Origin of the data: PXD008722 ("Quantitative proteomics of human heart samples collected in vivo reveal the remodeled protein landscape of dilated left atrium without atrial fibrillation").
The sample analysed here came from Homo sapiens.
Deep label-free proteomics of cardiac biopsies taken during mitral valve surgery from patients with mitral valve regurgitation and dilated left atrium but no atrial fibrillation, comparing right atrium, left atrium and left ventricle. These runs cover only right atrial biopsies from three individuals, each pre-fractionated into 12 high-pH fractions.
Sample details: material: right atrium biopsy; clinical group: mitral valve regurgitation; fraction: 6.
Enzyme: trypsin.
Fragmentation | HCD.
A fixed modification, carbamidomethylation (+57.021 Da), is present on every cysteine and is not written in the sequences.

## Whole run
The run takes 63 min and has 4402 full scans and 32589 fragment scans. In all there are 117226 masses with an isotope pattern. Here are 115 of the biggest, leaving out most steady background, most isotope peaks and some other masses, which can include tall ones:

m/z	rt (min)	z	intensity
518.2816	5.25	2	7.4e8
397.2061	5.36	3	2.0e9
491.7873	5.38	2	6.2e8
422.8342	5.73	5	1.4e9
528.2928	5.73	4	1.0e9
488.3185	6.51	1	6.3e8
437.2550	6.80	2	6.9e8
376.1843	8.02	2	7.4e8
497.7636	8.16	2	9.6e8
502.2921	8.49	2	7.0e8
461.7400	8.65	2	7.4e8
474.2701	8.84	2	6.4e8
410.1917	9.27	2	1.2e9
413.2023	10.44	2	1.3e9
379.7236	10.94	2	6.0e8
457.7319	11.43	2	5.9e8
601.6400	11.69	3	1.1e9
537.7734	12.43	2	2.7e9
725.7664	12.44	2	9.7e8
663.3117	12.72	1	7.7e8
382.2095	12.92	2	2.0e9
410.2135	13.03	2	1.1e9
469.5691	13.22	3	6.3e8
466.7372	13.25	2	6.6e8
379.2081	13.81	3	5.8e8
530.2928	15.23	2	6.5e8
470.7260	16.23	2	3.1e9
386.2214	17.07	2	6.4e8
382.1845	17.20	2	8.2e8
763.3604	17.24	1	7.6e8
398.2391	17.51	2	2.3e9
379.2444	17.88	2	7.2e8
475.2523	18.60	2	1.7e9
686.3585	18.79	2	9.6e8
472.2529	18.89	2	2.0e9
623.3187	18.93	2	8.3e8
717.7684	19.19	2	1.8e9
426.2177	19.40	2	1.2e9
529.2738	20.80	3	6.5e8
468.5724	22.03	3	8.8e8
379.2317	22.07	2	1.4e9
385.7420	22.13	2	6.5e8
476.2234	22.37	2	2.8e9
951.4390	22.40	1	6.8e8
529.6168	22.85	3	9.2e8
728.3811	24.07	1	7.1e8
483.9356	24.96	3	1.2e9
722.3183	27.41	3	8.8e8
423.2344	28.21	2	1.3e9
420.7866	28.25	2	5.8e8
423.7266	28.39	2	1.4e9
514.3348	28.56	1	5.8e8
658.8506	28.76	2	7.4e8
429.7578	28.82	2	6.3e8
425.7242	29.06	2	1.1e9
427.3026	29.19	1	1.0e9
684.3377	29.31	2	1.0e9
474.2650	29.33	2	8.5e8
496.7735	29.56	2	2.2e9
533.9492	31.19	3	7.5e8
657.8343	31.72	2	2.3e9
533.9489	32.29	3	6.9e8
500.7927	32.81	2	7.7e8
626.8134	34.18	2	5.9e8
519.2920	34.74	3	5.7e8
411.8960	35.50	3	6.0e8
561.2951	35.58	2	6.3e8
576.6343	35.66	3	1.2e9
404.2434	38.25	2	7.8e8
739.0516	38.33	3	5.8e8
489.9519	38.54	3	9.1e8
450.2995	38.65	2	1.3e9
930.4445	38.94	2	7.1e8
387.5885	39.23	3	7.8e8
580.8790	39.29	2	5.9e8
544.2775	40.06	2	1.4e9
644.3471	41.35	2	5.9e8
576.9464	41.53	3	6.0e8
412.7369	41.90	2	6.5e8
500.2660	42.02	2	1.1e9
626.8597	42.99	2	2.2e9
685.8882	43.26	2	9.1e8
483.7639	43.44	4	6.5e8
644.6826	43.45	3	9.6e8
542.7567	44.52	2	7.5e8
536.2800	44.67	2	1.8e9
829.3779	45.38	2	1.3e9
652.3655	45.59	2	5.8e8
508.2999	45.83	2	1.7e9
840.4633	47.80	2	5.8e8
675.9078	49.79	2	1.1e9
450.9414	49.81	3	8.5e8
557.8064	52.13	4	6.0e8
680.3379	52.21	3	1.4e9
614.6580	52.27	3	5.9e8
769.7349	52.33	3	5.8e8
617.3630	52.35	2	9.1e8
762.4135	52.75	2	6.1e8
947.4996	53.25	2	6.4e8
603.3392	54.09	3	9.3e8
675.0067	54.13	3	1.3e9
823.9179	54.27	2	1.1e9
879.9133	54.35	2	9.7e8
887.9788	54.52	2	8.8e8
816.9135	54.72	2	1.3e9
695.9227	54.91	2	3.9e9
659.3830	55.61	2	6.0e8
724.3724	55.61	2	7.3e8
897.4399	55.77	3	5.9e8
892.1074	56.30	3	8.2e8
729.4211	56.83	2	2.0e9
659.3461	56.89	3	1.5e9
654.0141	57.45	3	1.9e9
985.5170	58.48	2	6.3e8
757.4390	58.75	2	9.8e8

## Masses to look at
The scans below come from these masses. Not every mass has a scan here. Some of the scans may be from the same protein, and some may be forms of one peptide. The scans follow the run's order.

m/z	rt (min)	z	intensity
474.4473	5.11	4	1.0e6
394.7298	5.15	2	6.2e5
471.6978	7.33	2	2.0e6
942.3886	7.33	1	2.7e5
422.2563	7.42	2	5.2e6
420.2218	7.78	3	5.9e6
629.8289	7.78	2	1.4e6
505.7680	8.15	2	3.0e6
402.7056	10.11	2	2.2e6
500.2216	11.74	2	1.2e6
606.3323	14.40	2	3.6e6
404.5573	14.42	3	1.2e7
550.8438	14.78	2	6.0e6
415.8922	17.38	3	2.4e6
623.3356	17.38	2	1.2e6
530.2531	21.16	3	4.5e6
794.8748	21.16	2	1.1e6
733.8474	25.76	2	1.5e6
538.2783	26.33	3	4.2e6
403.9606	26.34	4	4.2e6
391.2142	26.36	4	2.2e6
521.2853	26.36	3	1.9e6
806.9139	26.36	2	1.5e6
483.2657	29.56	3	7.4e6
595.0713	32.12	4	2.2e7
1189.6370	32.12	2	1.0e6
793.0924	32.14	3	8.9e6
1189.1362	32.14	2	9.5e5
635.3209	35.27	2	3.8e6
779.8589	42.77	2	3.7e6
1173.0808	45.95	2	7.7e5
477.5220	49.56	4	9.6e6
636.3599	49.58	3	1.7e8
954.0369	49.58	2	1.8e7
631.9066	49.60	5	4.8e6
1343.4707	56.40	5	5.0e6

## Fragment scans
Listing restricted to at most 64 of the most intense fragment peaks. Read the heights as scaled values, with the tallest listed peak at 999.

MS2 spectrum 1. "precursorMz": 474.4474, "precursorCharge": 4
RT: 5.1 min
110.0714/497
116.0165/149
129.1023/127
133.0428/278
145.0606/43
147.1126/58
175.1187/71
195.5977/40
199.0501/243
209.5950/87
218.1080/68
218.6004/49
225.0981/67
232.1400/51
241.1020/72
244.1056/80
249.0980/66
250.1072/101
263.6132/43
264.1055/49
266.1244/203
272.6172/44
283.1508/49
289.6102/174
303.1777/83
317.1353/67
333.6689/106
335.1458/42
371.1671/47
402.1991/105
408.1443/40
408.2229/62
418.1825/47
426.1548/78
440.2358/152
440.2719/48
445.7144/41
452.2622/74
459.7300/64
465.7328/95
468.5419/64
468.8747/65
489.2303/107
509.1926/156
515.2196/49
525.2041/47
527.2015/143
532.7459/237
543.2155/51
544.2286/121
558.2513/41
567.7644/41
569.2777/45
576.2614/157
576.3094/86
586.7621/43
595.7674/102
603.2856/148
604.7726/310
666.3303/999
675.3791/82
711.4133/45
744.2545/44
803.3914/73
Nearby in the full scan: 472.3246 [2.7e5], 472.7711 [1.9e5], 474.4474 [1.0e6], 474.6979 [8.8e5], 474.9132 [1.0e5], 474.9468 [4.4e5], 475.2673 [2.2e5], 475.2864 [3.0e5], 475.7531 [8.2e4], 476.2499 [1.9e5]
Labelled peaks: 666.33 is y6, 110.07 is immonium H, 604.77 is y12²⁺, 133.04 is immonium C(cam), 532.75 is y10²⁺, 266.12 is b2, 576.26 is y11²⁺, 509.19 is b4-H2O, 440.24 is y4, 527.20 is b4, 489.23 is y9²⁺, 333.67 is y6²⁺, 402.20 is y7²⁺, 595.77 is y12-H2O²⁺, 303.18 is y3, 426.15 is b3, 803.39 is y7, 175.12 is y1, 225.10 is SH internal, 249.10 is b2-NH3, 232.14 is y2, 264.11 is b4²⁺, 569.28 is y5, 744.25 is b6, 145.06 is GS internal, 445.71 is y8²⁺, 408.14 is b3-H2O
Peptide: HQCTCGSSSSHPEHAGR (near certain, 99%)
Source protein: Histone deacetylase 4 (HDAC4, P56524)

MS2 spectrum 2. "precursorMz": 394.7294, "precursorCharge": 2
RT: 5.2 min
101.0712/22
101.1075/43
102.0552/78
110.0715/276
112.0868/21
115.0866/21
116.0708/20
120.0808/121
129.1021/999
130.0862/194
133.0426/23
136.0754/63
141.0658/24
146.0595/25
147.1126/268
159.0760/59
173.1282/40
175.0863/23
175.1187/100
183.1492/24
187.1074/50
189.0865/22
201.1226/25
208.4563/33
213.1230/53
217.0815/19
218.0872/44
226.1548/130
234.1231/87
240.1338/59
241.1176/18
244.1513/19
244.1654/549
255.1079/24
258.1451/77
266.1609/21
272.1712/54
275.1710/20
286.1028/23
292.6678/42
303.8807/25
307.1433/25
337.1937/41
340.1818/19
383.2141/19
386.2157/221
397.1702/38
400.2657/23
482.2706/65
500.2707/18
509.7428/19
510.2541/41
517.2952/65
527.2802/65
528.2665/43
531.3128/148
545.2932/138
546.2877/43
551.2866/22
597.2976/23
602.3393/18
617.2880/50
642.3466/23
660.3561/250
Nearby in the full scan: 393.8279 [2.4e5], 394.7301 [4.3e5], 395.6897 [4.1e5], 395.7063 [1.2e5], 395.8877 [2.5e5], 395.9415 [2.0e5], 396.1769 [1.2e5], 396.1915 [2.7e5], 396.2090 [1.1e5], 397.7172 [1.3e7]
Labelled peaks: 129.10 is y1-H2O, 244.17 is y2, 147.11 is y1, 660.36 is y6, 386.22 is p-NH3²⁺, 130.09 is y1-NH3, 531.31 is y5, 545.29 is b5, 226.15 is y2-H2O, 102.06 is immonium E, 258.15 is b2, 517.30 is a5, 527.28 is b5-H2O, 240.13 is b2-H2O, 528.27 is b5-NH3, 101.11 is a1, 173.13 is SL-CO internal, 201.12 is SL internal, 642.35 is b6, 189.09 is ES-CO internal, 266.16 is y5²⁺, 217.08 is ES internal, 241.12 is b2-NH3
Peptide: KESSLPK (very likely, 90%)
Source protein: Apoptotic chromatin condensation inducer in the nucleus (ACIN1, Q9UKV3)

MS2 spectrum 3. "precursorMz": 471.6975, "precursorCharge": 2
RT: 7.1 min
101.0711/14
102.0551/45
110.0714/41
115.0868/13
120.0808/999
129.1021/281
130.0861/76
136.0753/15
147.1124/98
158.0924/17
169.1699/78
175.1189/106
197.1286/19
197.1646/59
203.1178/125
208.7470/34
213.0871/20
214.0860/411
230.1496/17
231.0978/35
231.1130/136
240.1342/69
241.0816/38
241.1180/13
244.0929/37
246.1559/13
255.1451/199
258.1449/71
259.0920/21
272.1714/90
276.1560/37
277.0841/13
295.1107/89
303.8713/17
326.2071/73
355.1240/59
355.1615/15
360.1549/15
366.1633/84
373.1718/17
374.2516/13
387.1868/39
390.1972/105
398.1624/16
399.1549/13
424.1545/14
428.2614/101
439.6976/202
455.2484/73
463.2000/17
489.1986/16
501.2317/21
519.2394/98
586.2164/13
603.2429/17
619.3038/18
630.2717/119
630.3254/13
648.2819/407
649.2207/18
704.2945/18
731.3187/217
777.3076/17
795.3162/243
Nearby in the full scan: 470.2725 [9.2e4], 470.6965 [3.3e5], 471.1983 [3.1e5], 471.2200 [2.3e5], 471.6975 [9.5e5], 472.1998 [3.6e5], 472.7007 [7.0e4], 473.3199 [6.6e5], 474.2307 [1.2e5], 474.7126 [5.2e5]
Labelled peaks: 120.08 is immonium F, 648.28 is y5, 129.10 is y1-H2O, 795.32 is y6, 731.32 is y6-CH4SO, 439.70 is p-CH4SO²⁺, 231.11 is b2-CH4SO, 630.27 is y5-H2O, 390.20 is y3, 147.11 is y1, 519.24 is y4, 295.11 is b2, 366.16 is y6-CH4SO²⁺, 130.09 is y1-NH3, 258.14 is y2-H2O, 102.06 is immonium E, 241.08 is EE-H2O internal, 276.16 is y2, 244.09 is EN internal, 231.10 is EE-CO internal, 501.23 is y4-H2O, 259.09 is EE internal, 649.22 is b5-H2O, 603.24 is b5-CH4SO, 373.17 is y3-NH3, 777.31 is y6-H2O, 489.20 is b4-CH4SO, 398.16 is y6²⁺, 360.15 is b3-CH4SO, 424.15 is b3, 277.08 is M[Oxidation]E internal
Peptide: FM[Oxidation]EENEK (near certain, 99%)
Source protein: B-cell receptor-associated protein 29 (BCAP29, Q9UHQ4)

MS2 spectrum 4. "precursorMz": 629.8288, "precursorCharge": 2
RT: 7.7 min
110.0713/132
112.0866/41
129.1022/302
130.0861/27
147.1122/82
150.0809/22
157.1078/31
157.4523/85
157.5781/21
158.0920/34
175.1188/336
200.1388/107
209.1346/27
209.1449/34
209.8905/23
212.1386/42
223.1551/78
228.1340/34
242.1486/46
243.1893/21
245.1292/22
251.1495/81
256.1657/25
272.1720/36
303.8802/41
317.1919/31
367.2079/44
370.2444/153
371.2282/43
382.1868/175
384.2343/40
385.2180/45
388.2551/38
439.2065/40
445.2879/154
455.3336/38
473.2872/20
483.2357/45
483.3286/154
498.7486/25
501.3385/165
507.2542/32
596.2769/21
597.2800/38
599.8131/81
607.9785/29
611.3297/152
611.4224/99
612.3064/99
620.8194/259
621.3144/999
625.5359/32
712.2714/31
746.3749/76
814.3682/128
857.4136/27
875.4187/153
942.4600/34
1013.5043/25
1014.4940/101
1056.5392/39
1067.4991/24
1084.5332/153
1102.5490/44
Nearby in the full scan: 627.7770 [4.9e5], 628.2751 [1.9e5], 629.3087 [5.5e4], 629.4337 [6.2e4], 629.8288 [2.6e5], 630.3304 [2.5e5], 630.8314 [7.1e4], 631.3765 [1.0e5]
Labelled peaks: 621.31 is p-NH3²⁺, 175.12 is y1, 620.82 is p-H2O²⁺, 445.29 is y4, 1084.53 is b10, 875.42 is y8, 814.37 is b7, 200.14 is a2, 1014.49 is y9-NH3, 746.37 is y7, 367.21 is b3-NH3, 112.09 is immonium R-NH3, 384.23 is b3, 1056.54 is a10, 228.13 is b2, 158.09 is y1-NH3, 942.46 is b8, 507.25 is b9²⁺, 157.11 is y1-H2O, 317.19 is y3, 857.41 is y8-H2O, 1013.50 is b9, 1067.50 is b10-NH3
Peptide: NLREDGEKAAR (near certain, 99%)
Source protein: Guanine nucleotide-binding protein G(i) subunit alpha-2 (GNAI2, P04899) (or a close relative)

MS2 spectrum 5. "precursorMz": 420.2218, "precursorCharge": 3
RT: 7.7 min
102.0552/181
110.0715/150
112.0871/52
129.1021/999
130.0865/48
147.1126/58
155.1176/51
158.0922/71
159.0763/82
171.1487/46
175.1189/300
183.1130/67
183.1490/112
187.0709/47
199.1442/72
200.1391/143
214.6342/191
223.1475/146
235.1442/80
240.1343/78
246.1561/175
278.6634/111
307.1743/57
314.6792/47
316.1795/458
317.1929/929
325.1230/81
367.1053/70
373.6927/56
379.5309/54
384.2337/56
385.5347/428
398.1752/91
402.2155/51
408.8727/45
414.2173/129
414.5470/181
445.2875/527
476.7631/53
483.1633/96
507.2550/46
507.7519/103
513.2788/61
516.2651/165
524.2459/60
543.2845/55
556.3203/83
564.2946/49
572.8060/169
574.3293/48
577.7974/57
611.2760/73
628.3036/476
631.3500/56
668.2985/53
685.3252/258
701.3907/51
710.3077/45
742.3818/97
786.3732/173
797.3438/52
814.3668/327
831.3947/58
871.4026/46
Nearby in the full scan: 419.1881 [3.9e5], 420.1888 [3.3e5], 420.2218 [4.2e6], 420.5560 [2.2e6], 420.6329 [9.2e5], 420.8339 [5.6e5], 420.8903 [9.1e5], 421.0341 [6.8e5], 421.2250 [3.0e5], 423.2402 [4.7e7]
Same neutral mass as scan 4, at another charge and at about the same time. The peaks in common include that scan's b3, b7, b9²⁺, y1, y3 and y4.
Labelled peaks: 317.19 is y3, 445.29 is y4, 628.30 is b5, 316.18 is y6²⁺, 814.37 is b7, 175.12 is y1, 685.33 is b6, 214.63 is y4-NH3²⁺, 102.06 is immonium E, 414.55 is p-NH3³⁺, 246.16 is y2, 786.37 is a7, 572.81 is y10²⁺, 516.27 is y9²⁺, 223.15 is y4²⁺, 200.14 is a2, 414.22 is p-H2O³⁺, 278.66 is y5-H2O²⁺, 507.75 is y9-NH3²⁺, 556.32 is y5-H2O, 159.08 is GE-CO internal, 611.28 is b5-NH3, 158.09 is y1-NH3, 513.28 is b4, 307.17 is y6-H2O²⁺, 384.23 is b3, 373.69 is y7²⁺, 631.35 is y6, 668.30 is b6-NH3, 112.09 is immonium R-NH3, 797.34 is b7-NH3, 564.29 is y10-NH3²⁺, 574.33 is y5, 187.07 is GE internal, 507.26 is b9²⁺
Peptide: NLREDGEKAAR (near certain, 99%)
Source protein: Guanine nucleotide-binding protein G(i) subunit alpha-2 (GNAI2, P04899) (or a close relative)

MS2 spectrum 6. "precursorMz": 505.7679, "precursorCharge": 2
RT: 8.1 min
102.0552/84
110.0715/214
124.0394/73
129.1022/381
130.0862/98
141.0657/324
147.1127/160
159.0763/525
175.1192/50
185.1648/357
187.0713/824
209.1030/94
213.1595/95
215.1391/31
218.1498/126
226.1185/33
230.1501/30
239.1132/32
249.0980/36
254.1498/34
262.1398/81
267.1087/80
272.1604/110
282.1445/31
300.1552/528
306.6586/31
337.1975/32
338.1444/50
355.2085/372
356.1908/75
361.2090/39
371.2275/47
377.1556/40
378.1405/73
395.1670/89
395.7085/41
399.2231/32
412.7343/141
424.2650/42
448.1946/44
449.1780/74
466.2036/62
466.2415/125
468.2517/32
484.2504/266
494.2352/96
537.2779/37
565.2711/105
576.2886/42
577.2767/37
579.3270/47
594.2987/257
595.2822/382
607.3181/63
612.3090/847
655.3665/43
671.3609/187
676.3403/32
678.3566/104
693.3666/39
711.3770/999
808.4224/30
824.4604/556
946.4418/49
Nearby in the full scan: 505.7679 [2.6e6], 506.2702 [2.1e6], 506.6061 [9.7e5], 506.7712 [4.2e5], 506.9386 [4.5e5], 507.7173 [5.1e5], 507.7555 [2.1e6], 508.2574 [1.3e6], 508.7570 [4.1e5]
Labelled peaks: 711.38 is y6, 612.31 is y5, 187.07 is b2, 824.46 is y7, 300.16 is b3, 159.08 is a2, 595.28 is y5-NH3, 129.10 is y1-H2O, 355.21 is y3, 185.16 is LV-CO internal, 484.25 is y4, 594.30 is y5-H2O, 110.07 is immonium H, 147.11 is y1, 412.73 is y7²⁺, 218.15 is y2, 466.24 is y4-H2O, 272.16 is a3, 130.09 is y1-NH3, 494.24 is VQEH internal, 213.16 is LV internal, 209.10 is HA internal, 395.17 is QEH internal, 102.06 is immonium E, 267.11 is EH internal, 356.19 is y6²⁺, 466.20 is QEHA internal, 338.14 is EHA internal, 371.23 is a4, 377.16 is QEH-H2O internal, 693.37 is y6-H2O, 249.10 is EH-H2O internal, 399.22 is b4, 239.11 is EH-CO internal, 337.20 is y3-H2O, 468.25 is y8-H2O²⁺, 282.14 is b3-H2O, 306.66 is y5²⁺
Peptide: GELVQEHAK (near certain, 99%)
Source protein: Phosphatidate phosphatase LPIN1 (LPIN1, Q14693)

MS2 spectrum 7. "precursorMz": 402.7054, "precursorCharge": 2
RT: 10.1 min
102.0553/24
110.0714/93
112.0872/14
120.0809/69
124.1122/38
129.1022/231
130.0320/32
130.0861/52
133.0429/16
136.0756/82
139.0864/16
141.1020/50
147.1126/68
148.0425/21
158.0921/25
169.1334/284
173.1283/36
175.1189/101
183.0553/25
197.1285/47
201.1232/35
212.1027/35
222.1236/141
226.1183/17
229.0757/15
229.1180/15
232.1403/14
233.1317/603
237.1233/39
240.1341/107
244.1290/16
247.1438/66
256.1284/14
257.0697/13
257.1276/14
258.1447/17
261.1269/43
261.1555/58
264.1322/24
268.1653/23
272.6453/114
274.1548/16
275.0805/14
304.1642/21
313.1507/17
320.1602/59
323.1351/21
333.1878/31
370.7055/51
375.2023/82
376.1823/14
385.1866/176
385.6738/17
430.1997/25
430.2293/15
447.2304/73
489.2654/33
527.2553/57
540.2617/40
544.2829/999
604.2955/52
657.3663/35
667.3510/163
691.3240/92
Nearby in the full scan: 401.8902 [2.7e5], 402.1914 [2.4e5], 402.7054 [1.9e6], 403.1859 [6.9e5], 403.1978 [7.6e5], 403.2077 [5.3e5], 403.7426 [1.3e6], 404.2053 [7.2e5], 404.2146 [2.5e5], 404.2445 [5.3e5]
Labelled peaks: 544.28 is y5, 233.13 is a2, 272.65 is y5²⁺, 175.12 is y1, 447.23 is y4, 527.26 is y5-NH3, 370.71 is p-CH4SO²⁺, 197.13 is b2-CH4SO, 261.13 is b2, 657.37 is y6, 212.10 is PN internal, 333.19 is y3, 430.20 is y4-NH3, 158.09 is y1-NH3, 264.13 is y5-NH3²⁺, 313.15 is PNT internal, 112.09 is immonium R-NH3, 232.14 is y2
Peptide: M[Oxidation]LPNTGR (near certain, 99%)
Source protein: Hydroxysteroid dehydrogenase-like protein 2 (HSDL2, Q6YN16)

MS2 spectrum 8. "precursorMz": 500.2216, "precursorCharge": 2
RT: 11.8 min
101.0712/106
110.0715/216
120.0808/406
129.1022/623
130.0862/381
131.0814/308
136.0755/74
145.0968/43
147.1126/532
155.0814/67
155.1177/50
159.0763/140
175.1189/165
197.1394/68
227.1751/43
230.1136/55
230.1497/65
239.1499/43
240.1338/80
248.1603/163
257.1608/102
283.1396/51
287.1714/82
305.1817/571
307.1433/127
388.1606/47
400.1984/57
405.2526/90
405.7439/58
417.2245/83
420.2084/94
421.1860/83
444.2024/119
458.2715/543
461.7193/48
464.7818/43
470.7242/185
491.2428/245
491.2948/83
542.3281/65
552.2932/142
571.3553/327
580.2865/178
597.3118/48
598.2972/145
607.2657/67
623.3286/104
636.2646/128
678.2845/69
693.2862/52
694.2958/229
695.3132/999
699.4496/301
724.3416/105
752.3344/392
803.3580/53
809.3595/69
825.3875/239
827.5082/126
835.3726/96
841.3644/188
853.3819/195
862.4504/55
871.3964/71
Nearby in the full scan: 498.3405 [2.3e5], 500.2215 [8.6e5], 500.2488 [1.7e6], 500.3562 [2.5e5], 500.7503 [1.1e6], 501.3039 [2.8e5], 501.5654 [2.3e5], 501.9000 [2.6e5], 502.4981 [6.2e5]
Labelled peaks: 129.10 is y1-H2O, 147.11 is y1, 120.08 is immonium F, 130.09 is y1-NH3, 131.08 is a2, 694.30 is y5, 110.07 is immonium H, 841.36 is y6, 159.08 is b2, 307.14 is y2, 444.20 is y3, 421.19 is y6²⁺, 136.08 is immonium Y, 607.27 is y4, 388.16 is SYH internal
Peptide: SAFSYHCK (near certain, 99%)
Source protein: RanBP-type and C3HC4-type zinc finger-containing protein 1 (RBCK1, Q9BYM8)

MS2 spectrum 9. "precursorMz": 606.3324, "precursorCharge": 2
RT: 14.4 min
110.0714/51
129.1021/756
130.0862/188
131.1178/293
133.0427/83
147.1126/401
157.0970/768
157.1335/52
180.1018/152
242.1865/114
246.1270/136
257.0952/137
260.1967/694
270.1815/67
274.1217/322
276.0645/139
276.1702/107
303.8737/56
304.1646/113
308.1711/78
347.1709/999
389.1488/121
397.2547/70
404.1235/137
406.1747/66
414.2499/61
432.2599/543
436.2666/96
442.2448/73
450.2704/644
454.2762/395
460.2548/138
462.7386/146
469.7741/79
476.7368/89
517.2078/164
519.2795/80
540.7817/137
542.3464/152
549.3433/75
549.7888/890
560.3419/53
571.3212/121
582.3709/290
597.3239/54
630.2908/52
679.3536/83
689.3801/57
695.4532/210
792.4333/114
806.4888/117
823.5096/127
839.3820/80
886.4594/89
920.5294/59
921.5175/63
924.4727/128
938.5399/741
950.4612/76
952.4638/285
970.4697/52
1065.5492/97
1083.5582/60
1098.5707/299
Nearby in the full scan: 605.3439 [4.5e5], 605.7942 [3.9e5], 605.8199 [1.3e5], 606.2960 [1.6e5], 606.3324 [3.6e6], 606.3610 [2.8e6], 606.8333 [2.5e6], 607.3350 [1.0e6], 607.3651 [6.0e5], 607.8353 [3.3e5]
Labelled peaks: 549.79 is y9²⁺, 129.10 is y1-H2O, 938.54 is y8, 260.20 is y2, 147.11 is y1, 454.28 is y4, 274.12 is b2, 1098.57 is y9, 582.37 is y5, 952.46 is b8, 695.45 is y6, 130.09 is y1-NH3, 517.21 is b4, 276.06 is CD internal, 404.12 is CDQ internal, 540.78 is y9-H2O²⁺, 246.13 is a2, 924.47 is a8, 823.51 is y7, 389.15 is b3, 806.49 is y7-NH3, 242.19 is y2-H2O, 1065.55 is b9, 436.27 is y4-H2O, 476.74 is b8²⁺, 133.04 is immonium C(cam), 469.77 is y8²⁺, 308.17 is GHL internal, 397.25 is y3, 921.52 is y8-NH3, 920.53 is y8-H2O, 597.32 is p-H2O²⁺, 630.29 is b5, 110.07 is immonium H
Peptide: ICDQLKGHLK (near certain, 99%)
Source protein: Glycerol-3-phosphate dehydrogenase [NAD(+)], cytoplasmic (GPD1, P21695)

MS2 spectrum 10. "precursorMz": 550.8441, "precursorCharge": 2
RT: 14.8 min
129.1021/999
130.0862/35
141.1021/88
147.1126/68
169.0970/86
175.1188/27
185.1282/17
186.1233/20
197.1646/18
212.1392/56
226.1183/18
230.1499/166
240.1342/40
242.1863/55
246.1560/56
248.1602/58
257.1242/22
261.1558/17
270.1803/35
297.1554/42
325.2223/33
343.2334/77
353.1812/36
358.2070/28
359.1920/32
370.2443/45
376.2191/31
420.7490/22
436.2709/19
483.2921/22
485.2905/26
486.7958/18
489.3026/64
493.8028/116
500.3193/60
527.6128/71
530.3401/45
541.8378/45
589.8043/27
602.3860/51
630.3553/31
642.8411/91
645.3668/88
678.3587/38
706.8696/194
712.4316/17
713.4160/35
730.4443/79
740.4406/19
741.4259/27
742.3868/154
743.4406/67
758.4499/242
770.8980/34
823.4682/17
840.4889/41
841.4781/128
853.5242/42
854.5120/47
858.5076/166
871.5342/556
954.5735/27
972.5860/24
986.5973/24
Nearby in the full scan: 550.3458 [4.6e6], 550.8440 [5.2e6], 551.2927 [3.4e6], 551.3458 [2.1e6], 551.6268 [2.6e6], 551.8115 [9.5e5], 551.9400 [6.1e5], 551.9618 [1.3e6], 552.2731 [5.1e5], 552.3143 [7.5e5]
Labelled peaks: 129.10 is y1-H2O, 871.53 is y7, 758.45 is y6, 230.15 is b2, 645.37 is y5, 343.23 is b3, 147.11 is y1, 500.32 is y8²⁺, 212.14 is b2-H2O, 854.51 is y7-NH3, 530.34 is y4, 541.84 is p-H2O²⁺, 853.52 is y7-H2O, 130.09 is y1-NH3, 325.22 is b3-H2O, 954.57 is b8, 741.43 is y6-NH3, 740.44 is y6-H2O, 436.27 is y7²⁺, 261.16 is y2
Peptide: TKLIDRLNK (near certain, 99%)
Source protein: Saccharopine dehydrogenase-like oxidoreductase (SCCPDH, Q8NBX0)

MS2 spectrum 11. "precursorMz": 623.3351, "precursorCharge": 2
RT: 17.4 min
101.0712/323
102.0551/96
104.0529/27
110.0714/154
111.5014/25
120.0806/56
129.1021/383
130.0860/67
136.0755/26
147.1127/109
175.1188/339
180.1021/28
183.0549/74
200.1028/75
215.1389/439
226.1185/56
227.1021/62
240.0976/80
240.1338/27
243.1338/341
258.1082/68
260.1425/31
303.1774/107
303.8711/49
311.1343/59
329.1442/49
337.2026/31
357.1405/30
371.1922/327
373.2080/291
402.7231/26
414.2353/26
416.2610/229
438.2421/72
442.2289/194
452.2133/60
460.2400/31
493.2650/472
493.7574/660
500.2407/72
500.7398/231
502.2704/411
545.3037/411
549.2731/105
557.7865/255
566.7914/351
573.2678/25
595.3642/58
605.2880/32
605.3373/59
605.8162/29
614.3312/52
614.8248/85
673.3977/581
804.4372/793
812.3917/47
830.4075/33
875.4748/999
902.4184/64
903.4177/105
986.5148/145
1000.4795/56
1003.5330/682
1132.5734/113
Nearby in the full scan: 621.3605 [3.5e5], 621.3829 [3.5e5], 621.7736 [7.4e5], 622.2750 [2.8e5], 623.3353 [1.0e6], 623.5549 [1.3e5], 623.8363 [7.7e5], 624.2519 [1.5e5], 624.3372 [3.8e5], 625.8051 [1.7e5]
Labelled peaks: 875.47 is y7, 804.44 is y6, 1003.53 is y8, 493.76 is y8-NH3²⁺, 673.40 is y5, 493.27 is y8-H2O²⁺, 215.14 is a2, 502.27 is y8²⁺, 545.30 is y4, 566.79 is y9²⁺, 243.13 is b2, 175.12 is y1, 371.19 is b3, 101.07 is immonium Q, 557.79 is y9-H2O²⁺, 416.26 is y3, 442.23 is b4, 986.51 is y8-NH3, 1132.57 is y9, 303.18 is y2, 102.06 is immonium E, 614.82 is p-NH3²⁺, 240.10 is EQ-H2O internal, 200.10 is QA internal, 438.24 is y7²⁺, 258.11 is EQ internal, 311.13 is EQA-H2O internal, 614.33 is p-H2O²⁺, 329.14 is EQA internal, 812.39 is b7-H2O, 830.41 is b7, 337.20 is y5²⁺, 260.14 is MK internal, 104.05 is immonium M, 414.24 is a4, 402.72 is y6²⁺, 573.27 is b5
Peptide: LEQAMKEIQR (near certain, 99%)
Source protein: Nucleoprotein TPR (TPR, P12270)

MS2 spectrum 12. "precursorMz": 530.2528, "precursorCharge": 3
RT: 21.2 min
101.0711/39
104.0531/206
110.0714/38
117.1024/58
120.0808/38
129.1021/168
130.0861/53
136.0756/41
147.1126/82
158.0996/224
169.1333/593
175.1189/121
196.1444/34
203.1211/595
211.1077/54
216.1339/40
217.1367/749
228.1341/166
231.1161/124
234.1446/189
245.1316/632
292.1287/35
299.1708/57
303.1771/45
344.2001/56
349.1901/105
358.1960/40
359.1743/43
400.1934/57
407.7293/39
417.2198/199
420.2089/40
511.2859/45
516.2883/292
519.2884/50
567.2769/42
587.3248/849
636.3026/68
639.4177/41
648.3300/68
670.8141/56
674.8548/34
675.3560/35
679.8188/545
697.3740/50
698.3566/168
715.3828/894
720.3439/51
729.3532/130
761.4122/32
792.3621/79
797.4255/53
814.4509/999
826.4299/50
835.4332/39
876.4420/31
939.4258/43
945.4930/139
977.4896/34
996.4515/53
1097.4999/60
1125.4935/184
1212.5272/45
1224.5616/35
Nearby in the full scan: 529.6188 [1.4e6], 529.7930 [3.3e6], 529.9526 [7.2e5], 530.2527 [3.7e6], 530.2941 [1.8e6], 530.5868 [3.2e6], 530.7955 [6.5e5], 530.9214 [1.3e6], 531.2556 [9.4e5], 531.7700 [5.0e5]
Labelled peaks: 203.12 is a2, 679.82 is y12²⁺, 104.05 is immonium M, 234.14 is y2, 129.10 is y1-H2O, 729.35 is y13²⁺, 231.12 is b2, 147.11 is y1, 636.30 is y11²⁺, 670.81 is y12-H2O²⁺, 130.09 is y1-NH3, 720.34 is y13-H2O²⁺, 567.28 is y5, 136.08 is immonium Y, 420.21 is y4, 216.13 is y2-H2O, 101.07 is immonium Q, 120.08 is immonium F, 292.13 is GAY internal
Peptide: MVSGAYRQEFGESK (near certain, 99%)
Source protein: Methylmalonyl-CoA mutase, mitochondrial (MMUT, P22033)
Looks chimeric with: LMVQAVNQR, charge 2, m/z 529.79; its peaks: 175.12 is y1, 245.13 is b2, 303.18 is y2, 344.20 is b3, 417.22 is y3, 516.29 is y4, 587.32 is y5, 715.38 is y6, 814.45 is y7, 945.49 is y8

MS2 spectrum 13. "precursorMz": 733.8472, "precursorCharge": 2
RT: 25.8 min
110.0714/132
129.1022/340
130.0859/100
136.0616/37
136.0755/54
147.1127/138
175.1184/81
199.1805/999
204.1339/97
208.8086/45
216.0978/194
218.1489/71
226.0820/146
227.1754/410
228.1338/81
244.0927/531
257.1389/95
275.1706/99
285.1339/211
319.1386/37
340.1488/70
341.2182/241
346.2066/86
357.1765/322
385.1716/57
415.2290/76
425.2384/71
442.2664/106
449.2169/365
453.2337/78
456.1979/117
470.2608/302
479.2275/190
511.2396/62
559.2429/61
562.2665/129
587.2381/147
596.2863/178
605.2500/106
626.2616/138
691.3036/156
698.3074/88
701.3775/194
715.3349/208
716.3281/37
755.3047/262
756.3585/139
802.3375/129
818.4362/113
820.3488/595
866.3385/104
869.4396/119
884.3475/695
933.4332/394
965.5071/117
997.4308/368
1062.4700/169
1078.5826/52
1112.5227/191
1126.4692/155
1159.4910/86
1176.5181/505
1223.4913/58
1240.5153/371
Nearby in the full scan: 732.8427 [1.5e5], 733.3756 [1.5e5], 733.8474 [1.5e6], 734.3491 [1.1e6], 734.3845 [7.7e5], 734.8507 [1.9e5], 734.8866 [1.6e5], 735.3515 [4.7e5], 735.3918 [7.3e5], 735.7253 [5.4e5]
Labelled peaks: 199.18 is a2, 884.35 is y8, 820.35 is y8-CH4SO, 1176.52 is y11-CH4SO, 227.18 is b2, 933.43 is y9-CH4SO, 1240.52 is y11, 997.43 is y9, 129.10 is y1-H2O, 357.18 is INE internal, 470.26 is b4, 755.30 is y7, 341.22 is b3, 479.23 is y5, 1062.47 is y10-CH4SO, 691.30 is y7-CH4SO, 1126.47 is y10, 147.11 is y1, 626.26 is y6, 562.27 is y6-CH4SO, 442.27 is a4, 866.34 is y8-H2O, 130.09 is y1-NH3, 453.23 is b4-NH3, 415.23 is y5-CH4SO, 218.15 is y2, 1223.49 is y11-NH3
Peptide: LINEIEEM[Oxidation]GGM[Oxidation]AK (near certain, 99%)
Source protein: Methylmalonyl-CoA mutase, mitochondrial (MMUT, P22033)

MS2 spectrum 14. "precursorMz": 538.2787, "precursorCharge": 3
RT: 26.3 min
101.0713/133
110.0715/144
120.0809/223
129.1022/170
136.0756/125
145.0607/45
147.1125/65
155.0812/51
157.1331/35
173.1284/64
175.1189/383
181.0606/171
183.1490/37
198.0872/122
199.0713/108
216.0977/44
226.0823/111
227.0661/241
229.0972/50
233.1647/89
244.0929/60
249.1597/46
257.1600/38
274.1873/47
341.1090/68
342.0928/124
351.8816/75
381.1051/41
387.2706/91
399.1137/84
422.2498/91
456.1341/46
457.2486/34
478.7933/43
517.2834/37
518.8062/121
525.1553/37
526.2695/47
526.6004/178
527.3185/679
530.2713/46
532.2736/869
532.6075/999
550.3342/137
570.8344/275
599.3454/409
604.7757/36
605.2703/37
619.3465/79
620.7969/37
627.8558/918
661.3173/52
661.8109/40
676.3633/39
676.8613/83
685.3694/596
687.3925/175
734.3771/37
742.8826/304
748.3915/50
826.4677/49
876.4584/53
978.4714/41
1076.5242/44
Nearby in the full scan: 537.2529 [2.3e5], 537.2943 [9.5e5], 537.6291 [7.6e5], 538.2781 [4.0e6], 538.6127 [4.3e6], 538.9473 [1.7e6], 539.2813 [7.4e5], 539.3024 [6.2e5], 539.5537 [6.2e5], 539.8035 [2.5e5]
Labelled peaks: 532.61 is p-H2O³⁺ M+1, 627.86 is y11²⁺, 532.27 is p-H2O³⁺, 527.32 is y8²⁺, 685.37 is y12²⁺, 599.35 is y10²⁺, 175.12 is y1, 742.88 is y13²⁺, 570.83 is y9²⁺, 227.07 is b2-NH3, 687.39 is y5, 110.07 is immonium H, 550.33 is y4, 101.07 is a1, 136.08 is immonium Y, 342.09 is b3-NH3, 518.81 is y8-NH3²⁺, 226.08 is b2-H2O, 422.25 is y6²⁺, 387.27 is y3, 399.11 is b4-NH3, 676.86 is y12-NH3²⁺, 619.35 is y11-NH3²⁺, 341.11 is b3-H2O, 244.09 is b2, 661.32 is b12-H2O²⁺, 826.47 is y6-NH3, 274.19 is y2, 456.13 is b5-NH3, 145.06 is GS internal, 216.10 is a2, 478.79 is y7²⁺, 661.81 is b12-NH3²⁺, 676.36 is y12-H2O²⁺, 257.16 is y2-NH3, 605.27 is b11-NH3²⁺, 604.78 is b11-H2O²⁺, 457.25 is y12³⁺
Peptide: QDDGGSPIRHYLVR (near certain, 99%)
Source protein: Neural cell adhesion molecule 1 (NCAM1, P13591)

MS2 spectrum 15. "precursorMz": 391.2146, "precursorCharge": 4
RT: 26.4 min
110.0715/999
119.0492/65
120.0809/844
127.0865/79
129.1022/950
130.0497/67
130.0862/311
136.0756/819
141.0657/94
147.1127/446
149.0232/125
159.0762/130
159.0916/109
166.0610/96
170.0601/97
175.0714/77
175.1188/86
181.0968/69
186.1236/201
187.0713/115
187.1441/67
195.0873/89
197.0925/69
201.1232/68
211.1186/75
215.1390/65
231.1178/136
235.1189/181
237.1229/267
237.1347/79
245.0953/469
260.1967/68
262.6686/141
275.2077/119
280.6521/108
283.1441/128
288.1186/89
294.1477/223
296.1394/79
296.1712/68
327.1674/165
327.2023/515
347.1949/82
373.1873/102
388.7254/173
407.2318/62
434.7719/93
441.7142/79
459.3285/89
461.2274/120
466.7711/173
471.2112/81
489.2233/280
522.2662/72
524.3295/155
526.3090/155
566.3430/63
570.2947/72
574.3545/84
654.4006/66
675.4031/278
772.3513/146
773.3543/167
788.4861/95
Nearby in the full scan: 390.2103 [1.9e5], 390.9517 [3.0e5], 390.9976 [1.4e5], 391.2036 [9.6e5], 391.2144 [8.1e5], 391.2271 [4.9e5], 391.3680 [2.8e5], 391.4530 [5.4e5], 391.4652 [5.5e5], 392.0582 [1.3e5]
Labelled peaks: 129.10 is y1-H2O, 147.11 is y1, 130.09 is y1-NH3, 489.22 is b4, 675.40 is y6, 461.23 is a4, 275.21 is y2, 788.49 is y7, 459.33 is y4, 574.35 is y5, 471.21 is b4-H2O, 211.12 is b2-NH3
Peptide: ARCTVGEITDALKK (near certain, 99%)
Source protein: Methylmalonyl-CoA mutase, mitochondrial (MMUT, P22033)

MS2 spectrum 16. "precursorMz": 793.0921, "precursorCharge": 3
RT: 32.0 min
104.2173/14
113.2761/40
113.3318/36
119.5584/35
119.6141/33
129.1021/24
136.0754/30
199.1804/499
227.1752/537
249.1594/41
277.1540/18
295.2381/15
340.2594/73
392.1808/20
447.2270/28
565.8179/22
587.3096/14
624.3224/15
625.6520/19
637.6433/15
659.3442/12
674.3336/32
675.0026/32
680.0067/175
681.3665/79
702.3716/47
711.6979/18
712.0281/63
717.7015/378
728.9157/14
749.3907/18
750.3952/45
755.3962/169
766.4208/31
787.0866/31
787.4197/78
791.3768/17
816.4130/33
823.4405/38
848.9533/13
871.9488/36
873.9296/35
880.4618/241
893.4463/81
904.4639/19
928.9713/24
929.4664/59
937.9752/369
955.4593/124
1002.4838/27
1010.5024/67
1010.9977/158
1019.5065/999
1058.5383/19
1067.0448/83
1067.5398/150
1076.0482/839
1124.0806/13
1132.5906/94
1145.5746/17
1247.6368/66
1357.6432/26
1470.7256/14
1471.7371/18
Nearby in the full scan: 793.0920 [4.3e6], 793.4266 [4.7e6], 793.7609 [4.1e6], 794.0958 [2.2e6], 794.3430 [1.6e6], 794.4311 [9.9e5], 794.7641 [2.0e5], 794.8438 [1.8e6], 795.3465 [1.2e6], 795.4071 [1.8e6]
Labelled peaks: 1019.51 is y18²⁺, 1076.05 is y19²⁺, 227.18 is b2, 199.18 is a2, 717.70 is y19³⁺, 937.98 is y17²⁺, 880.46 is y16²⁺, 680.01 is y18³⁺, 755.40 is y20³⁺, 1011.00 is y18-NH3²⁺, 1067.54 is y19-NH3²⁺, 1132.59 is y20²⁺, 1067.04 is y19-H2O²⁺, 893.45 is y8, 681.37 is y6, 787.42 is p-NH3³⁺, 340.26 is b3, 1010.50 is y18-H2O²⁺, 1247.64 is y12, 929.47 is y17-NH3²⁺, 702.37 is y13²⁺, 249.16 is IY-CO internal, 823.44 is y15²⁺, 871.95 is y16-NH3²⁺, 787.09 is p-H2O³⁺, 766.42 is y14²⁺, 136.08 is immonium Y, 447.23 is y8²⁺, 129.10 is y1-H2O, 928.97 is y17-H2O²⁺, 565.82 is b9²⁺, 392.18 is IYD internal, 277.15 is IY internal, 624.32 is y12²⁺, 848.95 is b15²⁺, 1124.08 is y20-NH3²⁺
Peptide: LLIYDNNKRPSGIPDRFSGSK (near certain, 99%)
Source protein: Immunoglobulin lambda variable 1-51 (IGLV1-51, P01701)

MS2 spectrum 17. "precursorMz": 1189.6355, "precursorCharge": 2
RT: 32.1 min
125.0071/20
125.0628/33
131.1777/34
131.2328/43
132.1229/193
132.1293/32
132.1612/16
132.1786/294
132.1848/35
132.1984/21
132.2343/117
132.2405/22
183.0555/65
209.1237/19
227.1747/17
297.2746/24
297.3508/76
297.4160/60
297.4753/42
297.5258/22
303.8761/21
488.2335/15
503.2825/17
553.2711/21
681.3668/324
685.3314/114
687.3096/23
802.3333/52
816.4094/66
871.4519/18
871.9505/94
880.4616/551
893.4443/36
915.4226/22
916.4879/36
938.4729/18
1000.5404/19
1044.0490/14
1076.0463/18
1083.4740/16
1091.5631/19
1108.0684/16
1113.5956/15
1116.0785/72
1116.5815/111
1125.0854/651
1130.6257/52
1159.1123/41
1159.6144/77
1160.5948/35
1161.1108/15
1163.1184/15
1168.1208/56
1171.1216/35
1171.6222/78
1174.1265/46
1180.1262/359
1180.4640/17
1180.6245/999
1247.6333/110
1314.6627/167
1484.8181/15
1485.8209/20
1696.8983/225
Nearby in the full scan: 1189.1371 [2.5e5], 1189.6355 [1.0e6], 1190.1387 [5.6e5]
Labelled peaks: 1180.62 is p-NH3²⁺, 880.46 is y16²⁺, 1180.13 is p-H2O²⁺, 681.37 is y6, 1696.90 is b15, 1116.58 is b20²⁺ M+1, 1247.63 is y12, 871.95 is y16-NH3²⁺, 1116.08 is b20²⁺, 1130.63 is b9, 893.44 is y8, 1485.82 is b13 M+1, 1000.54 is b17²⁺, 1076.05 is y19²⁺, 871.45 is y16-H2O²⁺, 227.17 is b2, 1113.60 is b9-NH3, 1484.82 is b13, 1044.05 is b18²⁺
Peptide: LLIYDNNKRPSGIPDRFSGSK with an M+1 precursor (very likely, 90%)
Source protein: Immunoglobulin lambda variable 1-51 (IGLV1-51, P01701)

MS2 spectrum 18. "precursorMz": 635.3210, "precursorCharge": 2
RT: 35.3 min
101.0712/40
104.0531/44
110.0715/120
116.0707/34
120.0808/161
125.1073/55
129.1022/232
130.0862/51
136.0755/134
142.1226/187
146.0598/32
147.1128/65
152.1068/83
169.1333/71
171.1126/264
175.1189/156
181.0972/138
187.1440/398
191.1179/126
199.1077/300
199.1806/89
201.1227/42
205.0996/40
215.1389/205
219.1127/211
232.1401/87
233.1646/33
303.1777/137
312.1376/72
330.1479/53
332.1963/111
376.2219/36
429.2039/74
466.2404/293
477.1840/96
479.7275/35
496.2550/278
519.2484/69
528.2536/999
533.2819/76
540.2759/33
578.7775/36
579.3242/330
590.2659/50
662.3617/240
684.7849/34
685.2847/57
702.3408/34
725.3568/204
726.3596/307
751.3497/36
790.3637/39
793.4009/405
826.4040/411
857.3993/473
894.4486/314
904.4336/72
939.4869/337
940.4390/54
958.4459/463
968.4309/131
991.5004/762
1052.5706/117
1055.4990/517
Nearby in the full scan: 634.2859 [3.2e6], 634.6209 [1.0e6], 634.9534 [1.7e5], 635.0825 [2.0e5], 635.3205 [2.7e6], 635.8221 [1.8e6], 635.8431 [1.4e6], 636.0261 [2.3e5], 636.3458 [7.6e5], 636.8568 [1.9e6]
Labelled peaks: 528.25 is y9²⁺, 991.50 is y9-CH4SO, 1055.50 is y9, 857.40 is y7, 958.45 is y8, 793.40 is y7-CH4SO, 187.14 is a2, 579.32 is y5, 894.45 is y8-CH4SO, 726.36 is y6, 199.11 is TP internal, 466.24 is y4, 496.26 is y9-CH4SO²⁺, 171.11 is TP-CO internal, 662.36 is y6-CH4SO, 215.14 is b2, 175.12 is y1, 181.10 is TP-H2O internal, 303.18 is y3, 136.08 is immonium Y, 477.18 is PTMM[Oxidation] internal, 232.14 is y2, 429.20 is y7²⁺, 312.14 is PTM-H2O internal, 519.25 is y9-H2O²⁺, 940.44 is y8-H2O, 330.15 is PTM internal, 590.27 is PTMM[Oxidation]L internal, 104.05 is immonium M, 578.78 is y10²⁺, 479.73 is y8²⁺
Peptide: LTPTMM[Oxidation]LYAGR (near certain, 99%)
Source protein: Branched-chain alpha-ketoacid dehydrogenase kinase (BCKDK, O14874)

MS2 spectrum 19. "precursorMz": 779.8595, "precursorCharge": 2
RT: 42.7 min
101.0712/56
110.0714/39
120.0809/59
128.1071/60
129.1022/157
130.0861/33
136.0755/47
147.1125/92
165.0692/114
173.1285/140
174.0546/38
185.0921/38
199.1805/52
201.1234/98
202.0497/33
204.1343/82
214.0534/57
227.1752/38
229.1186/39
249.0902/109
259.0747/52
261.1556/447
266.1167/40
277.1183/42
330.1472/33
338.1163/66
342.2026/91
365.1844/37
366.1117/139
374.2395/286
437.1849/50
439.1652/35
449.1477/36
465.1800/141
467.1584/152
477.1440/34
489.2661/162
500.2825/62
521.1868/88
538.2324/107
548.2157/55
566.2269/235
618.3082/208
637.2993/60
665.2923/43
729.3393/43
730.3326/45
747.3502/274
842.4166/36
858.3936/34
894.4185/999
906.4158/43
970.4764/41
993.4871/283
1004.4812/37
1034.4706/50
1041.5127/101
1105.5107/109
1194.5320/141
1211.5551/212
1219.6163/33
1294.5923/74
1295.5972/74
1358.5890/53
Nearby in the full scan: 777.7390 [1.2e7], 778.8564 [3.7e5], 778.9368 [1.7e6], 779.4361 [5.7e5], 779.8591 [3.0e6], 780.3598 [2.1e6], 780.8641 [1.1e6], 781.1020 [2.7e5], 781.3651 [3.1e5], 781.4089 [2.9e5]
Labelled peaks: 894.42 is y8, 261.16 is y3, 374.24 is y4, 993.49 is y9, 747.35 is y7, 566.23 is b4, 1211.56 is y10, 618.31 is y6, 489.27 is y5, 129.10 is y1-H2O, 467.16 is TM[Oxidation]W[Dioxidation] internal, 465.18 is M[Oxidation]W[Dioxidation]V internal, 1194.53 is y10-NH3, 173.13 is a2, 366.11 is M[Oxidation]W[Dioxidation] internal, 249.09 is TM[Oxidation] internal, 538.23 is a4, 201.12 is b2, 147.11 is y1, 521.19 is FEED internal, 204.13 is y2, 1295.60 is y11-CH4SO M+1, 1294.59 is y11-CH4SO, 338.12 is M[Oxidation]W[Dioxidation]-CO internal, 637.30 is a5, 120.08 is immonium F, 548.22 is b4-H2O, 1358.59 is y11, 665.29 is b5, 729.34 is y7-H2O, 277.12 is FE internal, 229.12 is DI internal, 449.15 is TM[Oxidation]W[Dioxidation]-H2O internal, 330.15 is b3-H2O, 130.09 is y1-NH3
Peptide: VTM[Oxidation]W[Dioxidation]VFEEDIGGK (very likely, 90%)
Source protein: Glycerol-3-phosphate dehydrogenase [NAD(+)], cytoplasmic (GPD1, P21695)

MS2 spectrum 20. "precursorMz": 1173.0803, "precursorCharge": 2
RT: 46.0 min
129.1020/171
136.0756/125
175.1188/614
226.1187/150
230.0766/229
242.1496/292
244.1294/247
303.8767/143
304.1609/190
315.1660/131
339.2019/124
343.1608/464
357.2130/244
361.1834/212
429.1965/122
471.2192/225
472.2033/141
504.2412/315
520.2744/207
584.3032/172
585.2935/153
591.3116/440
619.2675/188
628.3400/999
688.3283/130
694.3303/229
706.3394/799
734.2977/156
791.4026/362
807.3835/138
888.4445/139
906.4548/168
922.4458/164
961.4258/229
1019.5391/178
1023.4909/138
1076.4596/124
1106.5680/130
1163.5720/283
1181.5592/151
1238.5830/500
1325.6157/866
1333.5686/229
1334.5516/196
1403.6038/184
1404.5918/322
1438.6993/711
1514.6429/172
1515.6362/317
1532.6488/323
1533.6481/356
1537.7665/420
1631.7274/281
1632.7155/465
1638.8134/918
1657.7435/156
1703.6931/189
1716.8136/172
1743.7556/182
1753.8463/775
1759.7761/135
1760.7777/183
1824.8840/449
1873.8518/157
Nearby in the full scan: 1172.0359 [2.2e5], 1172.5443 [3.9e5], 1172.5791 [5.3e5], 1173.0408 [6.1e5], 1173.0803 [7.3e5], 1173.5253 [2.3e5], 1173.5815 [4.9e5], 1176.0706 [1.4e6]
Labelled peaks: 628.34 is y6, 175.12 is y1, 591.31 is b5, 791.40 is y7, 242.15 is GIA internal, 244.13 is b2, 357.21 is b3, 361.18 is y3, 520.27 is b4, 226.12 is b2-H2O, 888.44 is b8-NH3, 315.17 is NTV internal, 688.33 is b6-NH3, 136.08 is immonium Y, 339.20 is b3-H2O
Peptide: KDLYANTVLSGGSTM[Oxidation]YPGIADR (very likely, 90%)
Source protein: Beta-actin-like protein 2 (ACTBL2, Q562R1)

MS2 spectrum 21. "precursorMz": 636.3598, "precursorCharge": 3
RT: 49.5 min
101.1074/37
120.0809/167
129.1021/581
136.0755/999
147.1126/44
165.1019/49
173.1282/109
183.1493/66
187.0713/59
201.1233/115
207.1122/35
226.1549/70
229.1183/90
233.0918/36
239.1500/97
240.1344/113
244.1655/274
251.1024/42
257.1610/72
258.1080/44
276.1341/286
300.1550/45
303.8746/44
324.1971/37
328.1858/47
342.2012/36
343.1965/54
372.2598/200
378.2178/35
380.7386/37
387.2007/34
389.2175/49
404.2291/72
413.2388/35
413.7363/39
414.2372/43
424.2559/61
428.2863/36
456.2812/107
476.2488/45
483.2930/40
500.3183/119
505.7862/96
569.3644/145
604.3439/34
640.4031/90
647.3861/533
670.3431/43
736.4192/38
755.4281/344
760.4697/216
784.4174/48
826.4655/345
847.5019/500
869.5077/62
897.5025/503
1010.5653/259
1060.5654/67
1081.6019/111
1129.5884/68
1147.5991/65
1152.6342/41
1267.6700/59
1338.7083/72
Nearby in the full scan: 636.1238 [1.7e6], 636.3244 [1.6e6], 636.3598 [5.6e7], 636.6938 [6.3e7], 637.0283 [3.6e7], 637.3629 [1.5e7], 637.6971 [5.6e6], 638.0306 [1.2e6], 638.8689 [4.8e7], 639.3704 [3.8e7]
Labelled peaks: 136.08 is immonium Y, 129.10 is y1-H2O, 647.39 is y5, 897.50 is b9, 847.50 is y7, 826.47 is b8, 755.43 is b7, 276.13 is FQ internal, 244.17 is y2, 1010.57 is y8, 760.47 is y6, 372.26 is y3, 120.08 is immonium F, 569.36 is b5, 500.32 is y4, 201.12 is SI internal, 1081.60 is y9, 173.13 is SI-CO internal, 456.28 is b4, 505.79 is y8²⁺, 640.40 is b6, 229.12 is DI internal, 404.23 is FQK internal, 257.16 is QK internal, 1338.71 is y12, 226.15 is y2-H2O, 1129.59 is b11-H2O, 1060.57 is b10, 1147.60 is b11, 869.51 is a9, 424.26 is y7²⁺, 187.07 is AD internal, 1267.67 is y11, 343.20 is b3, 389.22 is IFQ internal, 328.19 is VDI internal, 300.16 is IAD internal, 476.25 is SIFQ internal, 258.11 is ADA internal, 147.11 is y1, 251.10 is YS internal, 1152.63 is y10, 483.29 is y4-NH3, 413.74 is b8²⁺, 324.20 is y5²⁺, 380.74 is y6²⁺, 101.11 is a1, 233.09 is YS-H2O internal, 342.20 is DII internal, 428.29 is a4, 378.22 is b7²⁺, 413.24 is DIIA internal
Peptide: KVDIIADAAYSIFQKPK (near certain, 99%)
Source protein: Hydroxysteroid dehydrogenase-like protein 2 (HSDL2, Q6YN16)

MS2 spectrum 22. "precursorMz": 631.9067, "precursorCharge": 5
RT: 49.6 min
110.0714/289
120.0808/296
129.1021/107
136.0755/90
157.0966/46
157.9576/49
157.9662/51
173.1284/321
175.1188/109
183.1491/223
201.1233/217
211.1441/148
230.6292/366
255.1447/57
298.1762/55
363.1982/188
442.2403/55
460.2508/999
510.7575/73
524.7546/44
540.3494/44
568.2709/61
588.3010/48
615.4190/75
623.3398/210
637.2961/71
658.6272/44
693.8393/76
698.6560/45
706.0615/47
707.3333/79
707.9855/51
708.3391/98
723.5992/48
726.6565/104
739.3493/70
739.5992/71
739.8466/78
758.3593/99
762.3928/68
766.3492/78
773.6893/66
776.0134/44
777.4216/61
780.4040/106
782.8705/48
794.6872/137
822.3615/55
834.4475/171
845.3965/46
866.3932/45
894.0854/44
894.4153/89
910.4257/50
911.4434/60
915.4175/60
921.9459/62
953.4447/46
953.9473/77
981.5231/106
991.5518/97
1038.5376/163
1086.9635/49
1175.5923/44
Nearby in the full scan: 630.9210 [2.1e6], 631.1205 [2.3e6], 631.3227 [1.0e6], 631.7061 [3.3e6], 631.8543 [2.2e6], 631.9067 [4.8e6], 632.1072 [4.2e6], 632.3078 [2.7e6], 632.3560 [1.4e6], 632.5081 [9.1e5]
Labelled peaks: 460.25 is y4, 230.63 is y4²⁺, 173.13 is a2, 120.08 is immonium F, 110.07 is immonium H, 183.15 is PL-CO internal, 201.12 is b2, 363.20 is y3, 834.45 is y8, 1038.54 is y10, 211.14 is PL internal, 175.12 is y1, 981.52 is y9, 953.95 is y19²⁺, 921.95 is y19-CH4SO²⁺, 777.42 is y7, 915.42 is y26³⁺, 442.24 is y4-H2O, 298.18 is b3, 910.43 is y18²⁺, 588.30 is y11²⁺, 866.39 is y25³⁺, 1175.59 is y11
Peptide: ISPLFGHLDMHSGAQSGPM[Oxidation]HGFGFGLPTSR with an M+1 precursor (likely, 80%)
Source protein: Branched-chain alpha-ketoacid dehydrogenase kinase (BCKDK, O14874), if the peptide is right

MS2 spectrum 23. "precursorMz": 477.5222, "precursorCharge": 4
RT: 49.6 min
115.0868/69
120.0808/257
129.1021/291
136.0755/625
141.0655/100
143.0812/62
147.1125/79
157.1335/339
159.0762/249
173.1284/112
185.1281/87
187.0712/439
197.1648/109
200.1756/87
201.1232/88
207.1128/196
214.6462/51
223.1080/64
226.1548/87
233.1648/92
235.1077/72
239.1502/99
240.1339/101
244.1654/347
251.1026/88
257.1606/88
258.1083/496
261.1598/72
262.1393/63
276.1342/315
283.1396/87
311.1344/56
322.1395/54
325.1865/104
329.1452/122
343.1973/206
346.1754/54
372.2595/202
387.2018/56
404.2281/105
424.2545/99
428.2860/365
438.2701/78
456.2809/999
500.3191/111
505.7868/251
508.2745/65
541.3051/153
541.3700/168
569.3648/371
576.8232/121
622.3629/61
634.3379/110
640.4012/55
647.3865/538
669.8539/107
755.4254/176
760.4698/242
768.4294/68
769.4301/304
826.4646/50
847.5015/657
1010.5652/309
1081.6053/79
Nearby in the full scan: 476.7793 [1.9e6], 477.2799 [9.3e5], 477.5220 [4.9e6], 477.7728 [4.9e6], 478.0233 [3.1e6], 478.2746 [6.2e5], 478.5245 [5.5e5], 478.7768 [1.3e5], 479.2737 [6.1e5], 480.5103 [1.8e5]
The same neutral mass as scan 21, at another charge and at about the same time. Recurring here: scan 21's y4, y5, y6, y7, y7²⁺, y8, y8²⁺ and y9.
Labelled peaks: 456.28 is b4, 847.50 is y7, 136.08 is immonium Y, 647.39 is y5, 258.11 is ADA internal, 187.07 is AD internal, 569.36 is b5, 428.29 is a4, 244.17 is y2, 157.13 is IA-CO internal, 276.13 is FQ internal, 1010.57 is y8, 129.10 is y1-H2O, 120.08 is immonium F, 505.79 is y8²⁺, 159.08 is AD-CO internal, 760.47 is y6, 343.20 is b3, 372.26 is y3, 207.11 is AY-CO internal, 755.43 is b7, 541.37 is a5, 541.31 is y9²⁺, 329.15 is ADAA internal, 576.82 is y10²⁺, 173.13 is SI-CO internal, 500.32 is y4, 634.34 is y11²⁺, 669.85 is y12²⁺, 404.23 is FQK internal, 325.19 is b3-H2O, 424.25 is y7²⁺, 233.16 is IF-CO internal, 201.12 is SI internal, 257.16 is QK internal, 251.10 is YS internal, 185.13 is IA internal, 226.15 is y2-H2O, 200.18 is a2, 1081.61 is y9, 147.11 is y1, 438.27 is b4-H2O, 261.16 is IF internal, 235.11 is AY internal, 115.09 is AA-CO internal, 223.11 is YS-CO internal, 143.08 is AA internal, 640.40 is b6, 322.14 is AYS internal, 826.46 is b8
Peptide: KVDIIADAAYSIFQKPK (near certain, 99%)
Source protein: Hydroxysteroid dehydrogenase-like protein 2 (HSDL2, Q6YN16)

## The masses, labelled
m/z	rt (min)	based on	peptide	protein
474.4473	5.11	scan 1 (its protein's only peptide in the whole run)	HQCTCGSSSSHPEHAGR	HDAC4 (rests on one peptide)
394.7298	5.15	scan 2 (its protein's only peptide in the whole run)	KESSLPK	ACIN1 (rests on one peptide)
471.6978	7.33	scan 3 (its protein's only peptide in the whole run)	FM[Oxidation]EENEK	BCAP29 (rests on one peptide)
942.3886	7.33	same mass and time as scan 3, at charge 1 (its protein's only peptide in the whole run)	FM[Oxidation]EENEK	BCAP29 (rests on one peptide)
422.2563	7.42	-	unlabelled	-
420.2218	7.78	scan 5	NLREDGEKAAR	GNAI2 (or a close relative)
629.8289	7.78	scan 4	NLREDGEKAAR	GNAI2 (or a close relative)
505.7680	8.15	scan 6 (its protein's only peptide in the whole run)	GELVQEHAK	LPIN1 (rests on one peptide)
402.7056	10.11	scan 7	M[Oxidation]LPNTGR	HSDL2
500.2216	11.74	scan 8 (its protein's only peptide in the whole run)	SAFSYHCK	RBCK1 (rests on one peptide)
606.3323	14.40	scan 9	ICDQLKGHLK	GPD1
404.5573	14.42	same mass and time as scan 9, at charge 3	ICDQLKGHLK	GPD1
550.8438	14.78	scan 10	TKLIDRLNK	SCCPDH
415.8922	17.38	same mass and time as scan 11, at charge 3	LEQAMKEIQR	TPR
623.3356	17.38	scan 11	LEQAMKEIQR	TPR
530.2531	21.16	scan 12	MVSGAYRQEFGESK	MMUT
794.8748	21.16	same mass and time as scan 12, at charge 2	MVSGAYRQEFGESK	MMUT
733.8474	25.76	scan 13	LINEIEEM[Oxidation]GGM[Oxidation]AK	MMUT
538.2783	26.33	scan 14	QDDGGSPIRHYLVR	NCAM1
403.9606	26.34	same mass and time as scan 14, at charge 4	QDDGGSPIRHYLVR	NCAM1
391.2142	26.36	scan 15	ARCTVGEITDALKK	MMUT
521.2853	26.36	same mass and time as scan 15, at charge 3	ARCTVGEITDALKK	MMUT
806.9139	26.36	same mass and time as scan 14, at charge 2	QDDGGSPIRHYLVR	NCAM1
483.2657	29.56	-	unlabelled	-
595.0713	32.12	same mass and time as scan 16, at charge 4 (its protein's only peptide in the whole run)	LLIYDNNKRPSGIPDRFSGSK	IGLV1-51 (rests on one peptide)
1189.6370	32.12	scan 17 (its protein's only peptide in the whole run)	LLIYDNNKRPSGIPDRFSGSK with an M+1 precursor	IGLV1-51 (rests on one peptide)
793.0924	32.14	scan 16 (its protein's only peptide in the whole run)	LLIYDNNKRPSGIPDRFSGSK	IGLV1-51 (rests on one peptide)
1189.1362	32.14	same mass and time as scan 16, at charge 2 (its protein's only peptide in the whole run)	LLIYDNNKRPSGIPDRFSGSK	IGLV1-51 (rests on one peptide)
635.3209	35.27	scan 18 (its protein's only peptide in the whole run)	LTPTMM[Oxidation]LYAGR	BCKDK (rests on one peptide)
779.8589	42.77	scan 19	VTM[Oxidation]W[Dioxidation]VFEEDIGGK	GPD1
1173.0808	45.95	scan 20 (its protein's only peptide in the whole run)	KDLYANTVLSGGSTM[Oxidation]YPGIADR	ACTBL2 (rests on one peptide)
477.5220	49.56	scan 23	KVDIIADAAYSIFQKPK	HSDL2
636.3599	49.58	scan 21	KVDIIADAAYSIFQKPK	HSDL2
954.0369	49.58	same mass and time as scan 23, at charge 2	KVDIIADAAYSIFQKPK	HSDL2
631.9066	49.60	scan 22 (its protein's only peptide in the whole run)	ISPLFGHLDMHSGAQSGPM[Oxidation]HGFGFGLPTSR with an M+1 precursor (uncertain)	BCKDK, if the peptide is right (rests on one peptide)
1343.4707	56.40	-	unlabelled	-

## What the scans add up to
- Scans 7, 21 and 23: 2 peptides of Hydroxysteroid dehydrogenase-like protein 2 (HSDL2, Q6YN16). These scans cover residues 1-7 and 220-236 of its 418 residues.
- Scans 9 and 19: 2 peptides of Glycerol-3-phosphate dehydrogenase [NAD(+)], cytoplasmic (GPD1, P21695). These scans cover residues 36-48 and 101-110 of its 349 residues.
- Scans 12, 13 and 15: 3 peptides of Methylmalonyl-CoA mutase, mitochondrial (MMUT, P22033). These scans cover residues 445-457, 558-571 and 582-595 of its 750 residues.